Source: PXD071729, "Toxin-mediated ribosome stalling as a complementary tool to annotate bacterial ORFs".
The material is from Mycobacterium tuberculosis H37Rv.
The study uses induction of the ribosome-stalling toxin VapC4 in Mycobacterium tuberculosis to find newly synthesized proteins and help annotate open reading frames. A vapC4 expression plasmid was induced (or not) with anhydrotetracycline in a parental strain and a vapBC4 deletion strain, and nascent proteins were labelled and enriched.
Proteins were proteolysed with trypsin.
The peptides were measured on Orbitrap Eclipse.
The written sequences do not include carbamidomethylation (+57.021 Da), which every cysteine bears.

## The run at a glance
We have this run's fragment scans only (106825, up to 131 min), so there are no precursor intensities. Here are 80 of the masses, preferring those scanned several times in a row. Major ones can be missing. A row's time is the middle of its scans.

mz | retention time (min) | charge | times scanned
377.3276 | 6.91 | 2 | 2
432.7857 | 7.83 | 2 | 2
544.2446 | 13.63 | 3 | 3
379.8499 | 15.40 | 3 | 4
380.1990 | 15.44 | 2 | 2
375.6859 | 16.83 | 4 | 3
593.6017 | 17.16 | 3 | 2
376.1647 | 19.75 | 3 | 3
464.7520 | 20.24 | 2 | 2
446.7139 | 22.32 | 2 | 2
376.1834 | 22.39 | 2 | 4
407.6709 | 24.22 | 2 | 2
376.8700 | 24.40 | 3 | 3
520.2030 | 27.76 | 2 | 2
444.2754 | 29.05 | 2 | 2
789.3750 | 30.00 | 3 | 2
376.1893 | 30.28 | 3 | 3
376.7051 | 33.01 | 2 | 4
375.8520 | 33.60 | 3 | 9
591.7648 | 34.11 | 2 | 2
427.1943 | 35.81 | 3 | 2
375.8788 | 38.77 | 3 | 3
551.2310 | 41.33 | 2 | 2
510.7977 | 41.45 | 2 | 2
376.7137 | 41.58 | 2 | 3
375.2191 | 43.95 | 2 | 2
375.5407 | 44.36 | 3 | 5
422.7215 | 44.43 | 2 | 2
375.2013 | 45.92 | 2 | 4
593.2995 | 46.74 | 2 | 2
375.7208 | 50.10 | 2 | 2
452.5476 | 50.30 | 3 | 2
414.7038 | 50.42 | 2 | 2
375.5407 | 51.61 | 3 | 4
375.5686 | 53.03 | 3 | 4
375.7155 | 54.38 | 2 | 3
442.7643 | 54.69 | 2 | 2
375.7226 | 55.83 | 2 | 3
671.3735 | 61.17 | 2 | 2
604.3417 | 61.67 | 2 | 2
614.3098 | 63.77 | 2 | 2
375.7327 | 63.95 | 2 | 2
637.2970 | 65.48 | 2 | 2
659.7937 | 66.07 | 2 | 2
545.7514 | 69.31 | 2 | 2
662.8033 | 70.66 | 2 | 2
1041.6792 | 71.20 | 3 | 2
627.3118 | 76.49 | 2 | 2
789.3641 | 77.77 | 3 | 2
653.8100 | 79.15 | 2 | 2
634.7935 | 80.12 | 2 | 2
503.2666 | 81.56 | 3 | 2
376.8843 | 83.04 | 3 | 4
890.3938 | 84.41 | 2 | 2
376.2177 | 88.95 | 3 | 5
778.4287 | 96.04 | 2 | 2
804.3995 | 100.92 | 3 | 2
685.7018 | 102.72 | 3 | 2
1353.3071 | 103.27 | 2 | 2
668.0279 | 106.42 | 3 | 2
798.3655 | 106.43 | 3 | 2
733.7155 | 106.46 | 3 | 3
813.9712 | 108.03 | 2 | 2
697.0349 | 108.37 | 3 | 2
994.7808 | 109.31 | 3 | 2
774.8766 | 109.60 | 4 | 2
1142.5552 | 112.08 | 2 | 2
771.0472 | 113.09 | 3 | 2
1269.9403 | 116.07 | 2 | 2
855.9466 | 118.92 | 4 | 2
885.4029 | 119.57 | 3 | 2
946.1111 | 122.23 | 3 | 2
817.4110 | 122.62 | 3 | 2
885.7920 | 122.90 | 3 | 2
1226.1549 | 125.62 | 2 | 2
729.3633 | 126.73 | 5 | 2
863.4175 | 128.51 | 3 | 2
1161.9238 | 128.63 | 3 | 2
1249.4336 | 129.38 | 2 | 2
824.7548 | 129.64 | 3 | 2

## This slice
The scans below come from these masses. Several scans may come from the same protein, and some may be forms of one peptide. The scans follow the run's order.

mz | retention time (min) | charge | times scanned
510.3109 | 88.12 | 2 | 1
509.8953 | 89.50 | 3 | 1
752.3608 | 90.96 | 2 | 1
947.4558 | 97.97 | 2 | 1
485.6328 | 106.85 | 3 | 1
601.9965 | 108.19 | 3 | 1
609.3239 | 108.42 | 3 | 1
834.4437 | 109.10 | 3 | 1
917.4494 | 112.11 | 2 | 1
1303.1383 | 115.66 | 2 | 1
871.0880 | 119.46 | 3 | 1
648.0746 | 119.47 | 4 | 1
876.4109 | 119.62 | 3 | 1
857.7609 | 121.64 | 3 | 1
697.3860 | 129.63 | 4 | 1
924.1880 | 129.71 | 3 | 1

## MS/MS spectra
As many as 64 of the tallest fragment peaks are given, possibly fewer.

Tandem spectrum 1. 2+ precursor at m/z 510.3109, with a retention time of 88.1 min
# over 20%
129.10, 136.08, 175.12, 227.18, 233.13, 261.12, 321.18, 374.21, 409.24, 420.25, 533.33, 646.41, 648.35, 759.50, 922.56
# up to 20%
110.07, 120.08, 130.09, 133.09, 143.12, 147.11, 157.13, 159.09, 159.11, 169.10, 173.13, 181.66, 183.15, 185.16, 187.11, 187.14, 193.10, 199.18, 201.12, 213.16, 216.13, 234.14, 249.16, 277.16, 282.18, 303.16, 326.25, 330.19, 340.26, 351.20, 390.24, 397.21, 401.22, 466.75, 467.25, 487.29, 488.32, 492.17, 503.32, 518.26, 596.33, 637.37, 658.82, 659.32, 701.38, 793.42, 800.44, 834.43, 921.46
What each peak is:
- 147.11: y1
- 234.14: y2
- 321.18: y3
- 420.25: y4
- 533.33: y5
- 646.41: y6
- 759.50: y7
- 922.56: y8
- 261.12: b2
- 374.21: b3
- 487.29: b4
- 129.10: y1-H2O
- 130.09: y1-NH3
- 216.13: y2-H2O
- 303.16: y3-H2O
- 233.13: a2
- 159.11: internal-VS-CO
- 169.10: internal-VS-H2O
- 185.16: internal-LV-CO
- 187.11: internal-VS
- 199.18: internal-IL-CO
- 213.16: internal-LV
- 227.18: internal-IL
- 249.16: internal-YI-CO
- 277.16: internal-YI
- 326.25: internal-LLV
- 340.26: internal-ILL
- 390.24: internal-YIL
- 503.32: internal-YILL
- 136.08: Imm-Y
Putative peptide: PYILLVSSK
Assignment confidence: secure, 99%

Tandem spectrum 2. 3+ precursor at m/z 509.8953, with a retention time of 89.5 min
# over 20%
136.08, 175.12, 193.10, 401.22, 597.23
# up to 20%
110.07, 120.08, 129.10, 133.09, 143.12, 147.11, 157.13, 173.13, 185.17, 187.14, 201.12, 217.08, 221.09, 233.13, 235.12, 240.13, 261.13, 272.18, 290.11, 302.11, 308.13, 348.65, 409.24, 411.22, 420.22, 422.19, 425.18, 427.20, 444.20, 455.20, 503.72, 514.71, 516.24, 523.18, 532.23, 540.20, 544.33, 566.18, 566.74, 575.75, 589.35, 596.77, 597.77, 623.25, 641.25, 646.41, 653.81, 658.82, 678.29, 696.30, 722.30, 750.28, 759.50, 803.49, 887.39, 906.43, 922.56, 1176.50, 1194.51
What each peak is:
- 175.12: y1
- 401.22: y3
- 540.20: y4
- 641.25: y5
- 887.39: y7
- 444.20: y7++
- 1194.51: y10
- 597.77: y10++
- 221.09: b2
- 523.18: y4-NH3
- 623.25: y5-H2O
- 722.30: y6-H2O
- 1176.50: y10-H2O
- 193.10: a2
- 173.13: internal-IS-CO
- 201.12: internal-IS
- 290.11: internal-SGY-H2O
- 308.13: internal-SGY
- 455.20: internal-SGYF
- 120.08: Imm-F
- 136.08: Imm-Y
Putative peptide: GYISGYFVTDPER with an aluminium ion in place of three protons (+23.958 Da) (unlocalised)
Assignment confidence: probable, 90%

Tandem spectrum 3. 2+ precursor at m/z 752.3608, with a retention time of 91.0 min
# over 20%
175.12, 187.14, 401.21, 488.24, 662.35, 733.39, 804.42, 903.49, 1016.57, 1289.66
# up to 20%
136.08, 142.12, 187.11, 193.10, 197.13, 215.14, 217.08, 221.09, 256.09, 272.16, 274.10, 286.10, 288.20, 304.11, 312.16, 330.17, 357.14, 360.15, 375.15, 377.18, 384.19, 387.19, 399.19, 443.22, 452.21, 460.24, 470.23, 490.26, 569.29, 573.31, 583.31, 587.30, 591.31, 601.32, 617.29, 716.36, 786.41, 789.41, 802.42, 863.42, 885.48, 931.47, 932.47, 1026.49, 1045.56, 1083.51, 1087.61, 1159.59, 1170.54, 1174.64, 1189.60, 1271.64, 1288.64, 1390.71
Compared with scan 2, this peptide measures about 23.96 Da lighter. Shared peaks include that scan's b2, y1 and y3. Moved by the same mass: that scan's y5 to 617.29, y7 to 863.42, y10 to 1170.54.
What each peak is:
- 175.12: y1
- 401.21: y3
- 617.29: y5
- 716.36: y6
- 863.42: y7
- 1026.49: y8
- 1083.51: y9
- 1170.54: y10
- 221.09: b2
- 384.19: y3-NH3
- 193.10: a2
- 136.08: Imm-Y
Putative peptide: GYISGYFVTDPER
Assignment confidence: secure, 99%
Further peaks fit a co-eluting peptide: ITDSALVAAATLSDR [z=2] - b2 215.14, b3 330.17, y3 377.18, b5 488.24, y4 490.26, y5 591.31, b6 601.32, y6 662.35, y7 733.39, y8 804.42, y9 903.49, y10 1016.57, y11 1087.61, y12 1174.64, y13 1289.66, y14 1390.71

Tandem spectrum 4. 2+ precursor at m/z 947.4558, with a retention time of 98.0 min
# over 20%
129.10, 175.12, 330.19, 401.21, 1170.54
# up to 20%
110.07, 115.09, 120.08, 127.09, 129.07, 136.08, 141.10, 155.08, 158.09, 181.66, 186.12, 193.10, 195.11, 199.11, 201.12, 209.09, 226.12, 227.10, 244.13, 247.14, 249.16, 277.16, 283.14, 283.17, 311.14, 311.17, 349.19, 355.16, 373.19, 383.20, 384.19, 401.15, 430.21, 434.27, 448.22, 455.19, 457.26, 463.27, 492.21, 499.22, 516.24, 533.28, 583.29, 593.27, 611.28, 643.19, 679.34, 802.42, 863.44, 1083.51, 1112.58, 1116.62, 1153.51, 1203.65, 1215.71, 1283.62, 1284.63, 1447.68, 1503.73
Against scan 3, the neutral mass is about 390.19 Da heavier. Shared peaks include scan 3's y1, y3, y7, y9 and y10. Moved by the same mass: scan 3's b2 to 611.28 (b5 here).
What each peak is:
- 175.12: y1
- 401.21: y3
- 516.24: y4
- 863.44: y7
- 1083.51: y9
- 1170.54: y10
- 1283.62: y11
- 1503.73: y13
- 448.22: b4
- 611.28: b5
- 158.09: y1-NH3
- 383.20: y3-H2O
- 384.19: y3-NH3
- 499.22: y4-NH3
- 1153.51: y10-NH3
- 373.19: b3-H2O
- 430.21: b4-H2O
- 593.27: b5-H2O
- 583.29: a5
- 186.12: internal-KG
- 199.11: internal-PE-CO
- 201.12: internal-IS
- 209.09: internal-PE-H2O
- 227.10: internal-PE
- 244.13: internal-DK
- 247.14: internal-FV
- 249.16: internal-YI-CO
- 277.16: internal-YI
- 311.14: internal-YF
- 349.19: internal-KGY
- 455.19: internal-SGYF
- 120.08: Imm-F
- 136.08: Imm-Y
- 1284.63: y11 M+1
Putative peptide: FDKGYISGYFVTDPER
Assignment confidence: secure, 99%

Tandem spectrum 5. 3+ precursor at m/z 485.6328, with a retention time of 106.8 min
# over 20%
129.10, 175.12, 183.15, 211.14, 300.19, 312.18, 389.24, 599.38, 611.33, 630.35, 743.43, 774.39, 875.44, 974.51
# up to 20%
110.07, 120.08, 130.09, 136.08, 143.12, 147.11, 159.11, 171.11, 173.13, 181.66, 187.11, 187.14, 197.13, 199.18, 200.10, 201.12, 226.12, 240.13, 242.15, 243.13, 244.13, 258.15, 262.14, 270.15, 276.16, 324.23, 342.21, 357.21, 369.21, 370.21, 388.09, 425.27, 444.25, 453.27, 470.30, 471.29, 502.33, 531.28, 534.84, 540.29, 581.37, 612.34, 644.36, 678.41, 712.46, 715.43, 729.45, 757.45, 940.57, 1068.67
What each peak is:
- 147.11: y1
- 276.16: y2
- 389.24: y3
- 502.33: y4
- 599.38: y5
- 300.19: y5++
- 712.46: y6
- 940.57: y8
- 1068.67: y9
- 534.84: y9++
- 678.41: y12++
- 187.11: b2
- 630.35: b6
- 743.43: b7
- 129.10: y1-H2O
- 130.09: y1-NH3
- 258.15: y2-H2O
- 581.37: y5-H2O
- 270.15: b3-H2O
- 369.21: b4-H2O
- 612.34: b6-H2O
- 159.11: a2
- 715.43: a7
- 173.13: internal-TV-CO
- 183.15: internal-LP-CO
- 201.12: internal-TV
- 211.14: internal-LP
- 243.13: internal-LE
- 244.13: internal-KD
- 324.23: internal-LLP
- 357.21: internal-KDL
- 444.25: internal-TVKD
- 453.27: internal-PLLE
- 470.30: internal-KDLL
Putative peptide: VSTVKDLLPLLEK
Assignment confidence: secure, 99%

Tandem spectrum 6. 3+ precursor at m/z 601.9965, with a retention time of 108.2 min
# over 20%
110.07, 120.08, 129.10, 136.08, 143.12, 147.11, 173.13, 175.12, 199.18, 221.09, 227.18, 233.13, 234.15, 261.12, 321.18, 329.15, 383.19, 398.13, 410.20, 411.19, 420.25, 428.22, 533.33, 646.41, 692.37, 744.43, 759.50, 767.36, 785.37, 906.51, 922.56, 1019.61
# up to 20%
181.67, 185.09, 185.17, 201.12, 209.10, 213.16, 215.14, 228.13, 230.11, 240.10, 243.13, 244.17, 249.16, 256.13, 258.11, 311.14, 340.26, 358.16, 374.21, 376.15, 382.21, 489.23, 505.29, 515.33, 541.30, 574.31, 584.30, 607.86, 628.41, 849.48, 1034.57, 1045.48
Against scan 1, the neutral mass is about 784.36 Da heavier. Recurring here: scan 1's y1, y2, y3, y4, y5, y6, y7 and y8. Moved by the same mass: that scan's b2 to 1045.48 (b9 here).
What each peak is:
- 147.11: y1
- 234.15: y2
- 321.18: y3
- 420.25: y4
- 533.33: y5
- 646.41: y6
- 759.50: y7
- 922.56: y8
- 1019.61: y9
- 258.11: b2
- 329.15: b3
- 428.22: b4
- 541.30: b5
- 785.37: b7
- 1045.48: b9
- 129.10: y1-H2O
- 240.10: b2-H2O
- 311.14: b3-H2O
- 410.20: b4-H2O
- 411.19: b4-NH3
- 767.36: b7-H2O
- 230.11: a2
- 185.17: internal-VL-CO
- 199.18: internal-IL-CO
- 213.16: internal-VL
- 215.14: internal-LE-CO
- 227.18: internal-IL
- 233.13: internal-PY-CO
- 243.13: internal-LE
- 261.12: internal-PY
- 340.26: internal-ILL
- 358.16: internal-LED
- 374.21: internal-PYI
- 376.15: internal-DPY
- 136.08: Imm-Y
Putative peptide: QEAVLEDPYILLVSSK
Assignment confidence: secure, 99%
Further peaks fit a co-eluting peptide: GIGATIAEVFAR [z=2] - y1 175.12, b3 228.13, y6 692.37, y8 906.51, y10 1034.57

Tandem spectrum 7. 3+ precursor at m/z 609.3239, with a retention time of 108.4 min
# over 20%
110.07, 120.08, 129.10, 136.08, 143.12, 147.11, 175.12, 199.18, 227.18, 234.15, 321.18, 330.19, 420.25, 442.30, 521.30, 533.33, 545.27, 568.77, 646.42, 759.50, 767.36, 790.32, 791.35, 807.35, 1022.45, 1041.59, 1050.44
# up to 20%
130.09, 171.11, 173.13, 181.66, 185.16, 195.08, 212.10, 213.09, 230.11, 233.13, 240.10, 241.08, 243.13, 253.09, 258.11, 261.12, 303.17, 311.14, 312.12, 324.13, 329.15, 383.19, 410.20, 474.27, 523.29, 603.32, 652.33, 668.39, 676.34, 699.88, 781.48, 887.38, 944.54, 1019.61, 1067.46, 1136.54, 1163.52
Against scan 6, the neutral mass is about 21.98 Da heavier. Recurring here: that scan's y1, y2, y3, y4, y5, y6, y7 and y9. Shifted by that mass: scan 6's b7 to 807.35, b9 to 1067.46.
What each peak is:
- 147.11: y1
- 234.15: y2
- 321.18: y3
- 420.25: y4
- 533.33: y5
- 646.42: y6
- 759.50: y7
- 1019.61: y9
- 699.88: y12++
- 258.11: b2
- 329.15: b3
- 807.35: b7
- 1067.46: b9
- 129.10: y1-H2O
- 130.09: y1-NH3
- 303.17: y3-H2O
- 240.10: b2-H2O
- 241.08: b2-NH3
- 311.14: b3-H2O
- 312.12: b3-NH3
- 410.20: b4-H2O
- 523.29: b5-H2O
- 652.33: b6-H2O
- 790.32: b7-NH3
- 887.38: b8-NH3
- 1050.44: b9-NH3
- 1163.52: b10-NH3
- 230.11: a2
- 603.32: parent-H2O+++
- 143.12: internal-AV-CO
- 171.11: internal-AV
- 199.18: internal-IL-CO
- 227.18: internal-IL
- 233.13: internal-PY-CO
- 243.13: internal-LE
- 261.12: internal-PY
- 136.08: Imm-Y
Putative peptide: QEAVLEDPYILLVSSK + a sodium ion in place of a proton (+21.982 Da) (site open)
Assignment confidence: probable, 90%

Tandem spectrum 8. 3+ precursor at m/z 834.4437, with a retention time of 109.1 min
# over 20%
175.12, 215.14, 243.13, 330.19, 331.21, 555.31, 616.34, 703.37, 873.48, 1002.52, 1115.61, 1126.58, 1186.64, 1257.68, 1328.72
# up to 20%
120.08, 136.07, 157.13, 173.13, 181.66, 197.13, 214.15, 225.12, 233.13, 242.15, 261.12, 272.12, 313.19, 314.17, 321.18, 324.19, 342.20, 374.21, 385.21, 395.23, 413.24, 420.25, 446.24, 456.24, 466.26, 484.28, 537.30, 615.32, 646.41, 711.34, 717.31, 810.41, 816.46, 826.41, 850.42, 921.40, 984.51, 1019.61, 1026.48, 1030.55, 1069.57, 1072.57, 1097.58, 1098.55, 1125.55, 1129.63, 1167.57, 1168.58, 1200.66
Relative to scan 6, this peptide measures about 697.34 Da heavier. Recurring here: scan 6's y3, y4, y6 and y9. Shifted by that mass: scan 6's b3 to 1026.48 (b9 here), b4 to 1125.55 (b10 here).
What each peak is:
- 321.18: y3
- 420.25: y4
- 646.41: y6
- 1019.61: y9
- 1026.48: b9
- 1125.55: b10
- 173.13: a2
- 136.07: Imm-Y
Putative peptide: VTDPERQEAVLEDPYILLVSSK
Assignment confidence: favoured, 80%

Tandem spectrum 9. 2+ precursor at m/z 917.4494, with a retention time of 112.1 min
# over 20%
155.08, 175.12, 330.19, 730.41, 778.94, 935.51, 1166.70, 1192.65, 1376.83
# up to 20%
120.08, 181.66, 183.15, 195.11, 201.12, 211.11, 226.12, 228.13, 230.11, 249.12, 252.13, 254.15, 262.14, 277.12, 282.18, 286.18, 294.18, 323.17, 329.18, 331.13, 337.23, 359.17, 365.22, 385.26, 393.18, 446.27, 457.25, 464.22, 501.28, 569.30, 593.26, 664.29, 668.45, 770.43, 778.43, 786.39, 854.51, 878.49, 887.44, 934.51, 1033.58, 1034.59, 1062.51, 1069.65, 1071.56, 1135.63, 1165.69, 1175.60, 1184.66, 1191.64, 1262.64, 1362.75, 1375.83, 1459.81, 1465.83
What each peak is:
- 262.14: y2
- 393.18: y3
- 464.22: y4
- 593.26: y5
- 664.29: y6
- 1062.51: y10
- 1175.60: y11
- 1262.64: y12
- 201.12: b2
- 329.18: b4
- 254.15: b3-H2O
Putative peptide: ISAGDQSIGDLIAEAMDK
Assignment confidence: probable, 90%

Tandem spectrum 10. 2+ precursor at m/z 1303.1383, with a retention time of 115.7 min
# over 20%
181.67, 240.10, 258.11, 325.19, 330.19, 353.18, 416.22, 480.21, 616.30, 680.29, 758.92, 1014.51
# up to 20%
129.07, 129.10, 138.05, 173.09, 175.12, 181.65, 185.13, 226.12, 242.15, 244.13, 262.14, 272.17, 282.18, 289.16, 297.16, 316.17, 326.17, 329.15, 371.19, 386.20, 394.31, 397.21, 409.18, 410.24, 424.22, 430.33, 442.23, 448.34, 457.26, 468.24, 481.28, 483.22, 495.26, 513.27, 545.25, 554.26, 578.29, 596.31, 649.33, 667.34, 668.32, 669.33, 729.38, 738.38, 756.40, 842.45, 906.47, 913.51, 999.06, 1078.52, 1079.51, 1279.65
What each peak is:
- 262.14: y2
- 409.18: y3
- 480.21: y4
- 680.29: y6
- 906.47: y8
- 1078.52: y10
- 258.11: b2
- 371.19: b3
- 442.23: b4
- 513.27: b5
- 756.40: b8
- 129.10: y1-H2O
- 244.13: y2-H2O
- 416.22: y4-CH4SO
- 616.30: y6-CH4SO
- 729.38: y7-CH4SO
- 1014.51: y10-CH4SO
- 240.10: b2-H2O
- 353.18: b3-H2O
- 424.22: b4-H2O
- 495.26: b5-H2O
- 596.31: b6-H2O
- 667.34: b7-H2O
- 668.32: b7-NH3
- 738.38: b8-H2O
- 386.20: internal-QSIG
Putative peptide: EQIAATAAISAGDQSIGDLIAEAM[Oxidation]DK
Assignment confidence: probable, 90%

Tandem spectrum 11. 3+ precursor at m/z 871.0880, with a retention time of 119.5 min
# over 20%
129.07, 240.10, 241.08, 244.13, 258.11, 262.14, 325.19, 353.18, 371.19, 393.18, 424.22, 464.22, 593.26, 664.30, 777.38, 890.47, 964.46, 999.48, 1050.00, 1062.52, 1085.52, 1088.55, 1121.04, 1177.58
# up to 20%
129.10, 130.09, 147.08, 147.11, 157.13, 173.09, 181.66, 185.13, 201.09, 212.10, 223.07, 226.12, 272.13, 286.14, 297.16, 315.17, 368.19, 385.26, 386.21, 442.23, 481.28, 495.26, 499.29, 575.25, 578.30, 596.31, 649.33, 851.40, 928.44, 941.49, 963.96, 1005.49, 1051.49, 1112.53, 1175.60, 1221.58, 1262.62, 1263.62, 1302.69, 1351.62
Against scan 10, this peptide measures about 5.98 Da heavier. Shared peaks include that scan's b2, b3, b4 and y2.
What each peak is:
- 147.11: y1
- 262.14: y2
- 393.18: y3
- 464.22: y4
- 593.26: y5
- 664.30: y6
- 777.38: y7
- 890.47: y8
- 1005.49: y9
- 1062.52: y10
- 1175.60: y11
- 1262.62: y12
- 928.44: y18++
- 963.96: y19++
- 999.48: y20++
- 1050.00: y21++
- 1085.52: y22++
- 1121.04: y23++
- 1177.58: y24++
- 258.11: b2
- 371.19: b3
- 442.23: b4
- 1221.58: b13
- 129.10: y1-H2O
- 130.09: y1-NH3
- 244.13: y2-H2O
- 575.25: y5-H2O
- 1112.53: y23-NH3++
- 240.10: b2-H2O
- 241.08: b2-NH3
- 353.18: b3-H2O
- 424.22: b4-H2O
- 495.26: b5-H2O
- 596.31: b6-H2O
- 129.07: internal-AG
- 157.13: internal-IA-CO
- 173.09: internal-AT
- 185.13: internal-IA
- 201.09: internal-AE
- 272.13: internal-AEA
- 286.14: internal-IGD
- 315.17: internal-AATA
- 386.21: internal-QSIG
- 964.46: y19++ M+1
- 1263.62: y12 M+1
Putative peptide: EQIAATAAISAGDQSIGDLIAEAMDK with a sodium ion in place of a proton (+21.982 Da) (unlocalised)
Assignment confidence: probable, 90%

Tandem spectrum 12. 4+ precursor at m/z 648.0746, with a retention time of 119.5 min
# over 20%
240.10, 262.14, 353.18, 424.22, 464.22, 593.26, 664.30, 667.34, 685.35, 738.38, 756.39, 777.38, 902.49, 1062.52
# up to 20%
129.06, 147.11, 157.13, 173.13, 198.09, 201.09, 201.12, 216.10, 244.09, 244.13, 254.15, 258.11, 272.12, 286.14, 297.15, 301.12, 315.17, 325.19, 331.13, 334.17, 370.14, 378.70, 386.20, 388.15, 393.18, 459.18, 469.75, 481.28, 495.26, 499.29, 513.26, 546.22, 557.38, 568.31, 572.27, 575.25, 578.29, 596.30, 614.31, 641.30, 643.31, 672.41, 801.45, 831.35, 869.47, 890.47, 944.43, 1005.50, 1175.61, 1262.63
Compared with scan 10, the neutral mass is about 15.99 Da lighter. Shared peaks include that scan's b2, b5, b8 and y2. Moved by the same mass: that scan's y3 to 393.18, y4 to 464.22, y6 to 664.30, y8 to 890.47, y10 to 1062.52.
What each peak is:
- 147.11: y1
- 262.14: y2
- 393.18: y3
- 464.22: y4
- 593.26: y5
- 664.30: y6
- 777.38: y7
- 890.47: y8
- 1005.50: y9
- 1062.52: y10
- 1175.61: y11
- 1262.63: y12
- 258.11: b2
- 513.26: b5
- 614.31: b6
- 685.35: b7
- 756.39: b8
- 869.47: b9
- 244.13: y2-H2O
- 575.25: y5-H2O
- 240.10: b2-H2O
- 353.18: b3-H2O
- 424.22: b4-H2O
- 495.26: b5-H2O
- 596.30: b6-H2O
- 667.34: b7-H2O
- 738.38: b8-H2O
- 129.06: internal-AG
- 173.13: internal-IS-CO
- 201.09: internal-AE
- 201.12: internal-IS
- 244.09: internal-DQ
- 272.12: internal-AEA
- 286.14: internal-IGD
- 301.12: internal-GDQ
- 331.13: internal-DQS
- 386.20: internal-QSIG
- 388.15: internal-GDQS
Putative peptide: EQIAATAAISAGDQSIGDLIAEAMDK
Assignment confidence: secure, 99%
Further peaks fit a co-eluting peptide: NTVLAIADELTEDGLVLR [z=3] - b2 216.10, b3 315.17, b5 499.29, y5 557.38, y6 672.41, y7 801.45, y8 902.49

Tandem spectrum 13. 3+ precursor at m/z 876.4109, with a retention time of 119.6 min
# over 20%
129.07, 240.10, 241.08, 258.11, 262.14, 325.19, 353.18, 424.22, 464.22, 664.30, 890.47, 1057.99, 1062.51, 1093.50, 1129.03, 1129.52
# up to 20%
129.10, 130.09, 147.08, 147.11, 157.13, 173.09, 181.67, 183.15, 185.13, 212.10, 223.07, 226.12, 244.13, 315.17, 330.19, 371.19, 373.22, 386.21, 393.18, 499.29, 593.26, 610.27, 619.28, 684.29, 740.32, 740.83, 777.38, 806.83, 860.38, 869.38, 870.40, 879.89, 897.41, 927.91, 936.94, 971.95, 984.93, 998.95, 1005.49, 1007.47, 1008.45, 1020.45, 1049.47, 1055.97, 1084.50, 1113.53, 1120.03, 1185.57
Compared with scan 12, the neutral mass is about 37.94 Da heavier. The peaks in common include that scan's y3, y4, y5, y6, y7, y8, y9 and y10.
What each peak is:
- 147.11: y1
- 262.14: y2
- 393.18: y3
- 464.22: y4
- 593.26: y5
- 664.30: y6
- 777.38: y7
- 890.47: y8
- 1005.49: y9
- 1062.51: y10
- 879.89: y17++
- 971.95: y19++
- 1007.47: y20++
- 1057.99: y21++
- 1093.50: y22++
- 1129.03: y23++
- 1185.57: y24++
- 258.11: b2
- 371.19: b3
- 129.10: y1-H2O
- 130.09: y1-NH3
- 244.13: y2-H2O
- 927.91: y18-NH3++
- 998.95: y20-NH3++
- 1049.47: y21-NH3++
- 1084.50: y22-H2O++
- 1120.03: y23-H2O++
- 240.10: b2-H2O
- 241.08: b2-NH3
- 353.18: b3-H2O
- 424.22: b4-H2O
- 129.07: internal-AG
- 157.13: internal-IA-CO
- 173.09: internal-AT
- 185.13: internal-IA
- 315.17: internal-AATA
- 386.21: internal-QSIG
- 1129.52: y23++ M+1
Putative peptide: EQIAATAAISAGDQSIGDLIAEAMDK + a calcium ion in place of two protons (+37.947 Da) (site open)
Assignment confidence: probable, 90%

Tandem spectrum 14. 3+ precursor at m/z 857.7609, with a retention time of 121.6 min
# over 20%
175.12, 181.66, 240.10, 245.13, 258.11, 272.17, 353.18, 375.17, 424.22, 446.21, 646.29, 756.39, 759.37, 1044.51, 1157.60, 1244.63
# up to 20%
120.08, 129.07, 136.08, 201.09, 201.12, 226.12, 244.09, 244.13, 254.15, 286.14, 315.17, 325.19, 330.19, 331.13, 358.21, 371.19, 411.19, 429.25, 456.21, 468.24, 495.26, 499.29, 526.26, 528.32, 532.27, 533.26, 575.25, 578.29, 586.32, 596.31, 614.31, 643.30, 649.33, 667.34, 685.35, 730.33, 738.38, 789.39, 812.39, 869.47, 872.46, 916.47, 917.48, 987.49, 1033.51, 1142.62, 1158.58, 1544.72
Against scan 12, this peptide measures about 18.01 Da lighter. Recurring here: scan 12's b2, b6, b7, b8 and b9. Moved by the same mass: scan 12's y2 to 244.13, y3 to 375.17, y4 to 446.21, y5 to 575.25, y6 to 646.29.
What each peak is:
- 244.13: y2
- 375.17: y3
- 446.21: y4
- 575.25: y5
- 646.29: y6
- 759.37: y7
- 872.46: y8
- 987.49: y9
- 1044.51: y10
- 1157.60: y11
- 1244.63: y12
- 1544.72: y15
- 258.11: b2
- 371.19: b3
- 614.31: b6
- 685.35: b7
- 756.39: b8
- 869.47: b9
- 226.12: y2-H2O
- 240.10: b2-H2O
- 353.18: b3-H2O
- 424.22: b4-H2O
- 495.26: b5-H2O
- 596.31: b6-H2O
- 667.34: b7-H2O
- 738.38: b8-H2O
- 586.32: a6
- 129.07: internal-AG
- 201.09: internal-AE
- 201.12: internal-IS
- 244.09: internal-DQ
- 286.14: internal-IGD
- 315.17: internal-AATA
- 331.13: internal-DQS
Putative peptide: EQIAATAAISAGDQSIGDLIAEAMD[Dehydrated]K
Assignment confidence: probable, 90%

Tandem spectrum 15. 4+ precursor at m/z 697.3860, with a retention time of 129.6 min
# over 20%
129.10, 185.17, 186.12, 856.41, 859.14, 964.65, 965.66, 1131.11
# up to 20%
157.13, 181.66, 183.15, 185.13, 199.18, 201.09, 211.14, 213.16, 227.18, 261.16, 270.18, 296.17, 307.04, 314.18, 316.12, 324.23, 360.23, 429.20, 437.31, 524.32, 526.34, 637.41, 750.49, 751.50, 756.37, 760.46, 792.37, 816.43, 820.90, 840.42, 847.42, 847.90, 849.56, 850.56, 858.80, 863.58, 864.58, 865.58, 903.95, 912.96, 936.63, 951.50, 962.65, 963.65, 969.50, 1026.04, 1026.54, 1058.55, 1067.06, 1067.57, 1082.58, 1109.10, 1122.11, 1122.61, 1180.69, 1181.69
What each peak is:
- 261.16: y2
- 360.23: y3
- 760.46: y7
- 756.37: y14++
- 820.90: y15++
- 856.41: y16++
- 912.96: y17++
- 969.50: y18++
- 1026.04: y19++
- 1082.58: y20++
- 1131.11: y21++
- 858.80: y25+++
- 213.16: b2
- 270.18: b3
- 526.34: b6
- 849.56: b9
- 962.65: b10
- 129.10: y1-H2O
- 847.42: y16-H2O++
- 847.90: y16-NH3++
- 903.95: y17-H2O++
- 1122.11: y21-H2O++
- 1122.61: y21-NH3++
- 185.17: a2
- 157.13: internal-IA-CO
- 183.15: internal-PL-CO
- 185.13: internal-IA
- 186.12: internal-GK
- 199.18: internal-LL-CO
- 201.09: internal-AE
- 211.14: internal-PL
- 227.18: internal-LL
- 316.12: internal-EGE
- 324.23: internal-PLL
- 437.31: internal-PLLI
- 859.14: y25+++ M+1
- 1026.54: y19++ M+1
Putative peptide: VIGAGKPLLIIAEDVEGEALSTLVVNK + a calcium ion in place of two protons (+37.947 Da) (site open)
Assignment confidence: probable, 90%

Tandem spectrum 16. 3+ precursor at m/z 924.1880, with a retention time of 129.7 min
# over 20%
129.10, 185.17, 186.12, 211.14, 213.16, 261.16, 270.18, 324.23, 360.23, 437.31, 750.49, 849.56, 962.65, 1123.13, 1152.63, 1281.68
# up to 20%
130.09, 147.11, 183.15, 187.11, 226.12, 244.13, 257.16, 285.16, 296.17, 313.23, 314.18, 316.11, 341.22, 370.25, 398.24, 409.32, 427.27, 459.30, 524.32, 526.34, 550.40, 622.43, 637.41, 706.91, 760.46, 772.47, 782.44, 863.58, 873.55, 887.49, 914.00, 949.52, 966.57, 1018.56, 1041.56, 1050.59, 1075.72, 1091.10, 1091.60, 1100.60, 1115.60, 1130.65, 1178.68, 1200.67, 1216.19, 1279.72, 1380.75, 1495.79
Relative to scan 15, this peptide measures about 15.97 Da lighter. The peaks in common include that scan's b2, b3, b6, b9, b10, y2, y3 and y7. Moved by the same mass, divided by the ion's charge: that scan's y21++ to 1123.13.
What each peak is:
- 147.11: y1
- 261.16: y2
- 360.23: y3
- 459.30: y4
- 760.46: y7
- 873.55: y8
- 1152.63: y11
- 1281.68: y12
- 1380.75: y13
- 1495.79: y14
- 1123.13: y21++
- 1279.72: y25++
- 213.16: b2
- 270.18: b3
- 341.22: b4
- 398.24: b5
- 526.34: b6
- 849.56: b9
- 962.65: b10
- 1075.72: b11
- 914.00: b18++
- 949.52: b19++
- 129.10: y1-H2O
- 130.09: y1-NH3
- 244.13: y2-NH3
- 1091.10: b22-H2O++
- 1091.60: b22-NH3++
- 185.17: a2
- 313.23: a4
- 370.25: a5
- 183.15: internal-PL-CO
- 186.12: internal-GK
- 211.14: internal-PL
- 257.16: internal-AGK
- 314.18: internal-GAGK
- 316.11: internal-AED
- 324.23: internal-PLL
- 437.31: internal-PLLI
- 550.40: internal-PLLII
Putative peptide: VIGAGKPLLIIAEDVEGEALSTLVVNK and a sodium ion in place of a proton (+21.982 Da), position not fixed by the fragments
Assignment confidence: probable, 90%

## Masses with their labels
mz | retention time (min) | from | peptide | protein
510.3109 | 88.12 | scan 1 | PYILLVSSK | groEL2
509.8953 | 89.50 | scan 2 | GYISGYFVTDPER plus an aluminium ion in place of three protons (+23.958 Da), site not determined | groEL2
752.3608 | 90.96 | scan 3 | GYISGYFVTDPER | groEL2
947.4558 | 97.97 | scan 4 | FDKGYISGYFVTDPER | groEL2
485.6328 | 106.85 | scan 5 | VSTVKDLLPLLEK | groEL2
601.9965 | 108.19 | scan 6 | QEAVLEDPYILLVSSK | groEL2
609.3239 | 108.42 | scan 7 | QEAVLEDPYILLVSSK plus a sodium ion in place of a proton (+21.982 Da), site not determined | groEL2
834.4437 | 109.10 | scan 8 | VTDPERQEAVLEDPYILLVSSK (uncertain) | groEL2, if the peptide is right
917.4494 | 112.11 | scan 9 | ISAGDQSIGDLIAEAMDK | groEL2
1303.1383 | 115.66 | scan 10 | EQIAATAAISAGDQSIGDLIAEAM[Oxidation]DK | groEL2
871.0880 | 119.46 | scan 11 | EQIAATAAISAGDQSIGDLIAEAMDK with a sodium ion in place of a proton (+21.982 Da) (unlocalised) | groEL2
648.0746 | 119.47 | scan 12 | EQIAATAAISAGDQSIGDLIAEAMDK | groEL2
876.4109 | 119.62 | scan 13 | EQIAATAAISAGDQSIGDLIAEAMDK, carrying a calcium ion in place of two protons (+37.947 Da) at an undetermined site | groEL2
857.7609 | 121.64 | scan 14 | EQIAATAAISAGDQSIGDLIAEAMD[Dehydrated]K | groEL2
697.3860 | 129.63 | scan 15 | VIGAGKPLLIIAEDVEGEALSTLVVNK + a calcium ion in place of two protons (+37.947 Da) (site open) | groEL2
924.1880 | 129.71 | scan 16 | VIGAGKPLLIIAEDVEGEALSTLVVNK with a sodium ion in place of a proton (+21.982 Da) (unlocalised) | groEL2

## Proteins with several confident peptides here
- Scans 1, 2, 3, 4, 5, 6, 7, 9, 10, 11, 12, 13, 14, 15 and 16: 8 peptides of Chaperonin GroEL 2 (groEL2, P9WPE7). These scans cover residues 141-166 and 193-264 of its 540 residues. Scan 8 may belong here too.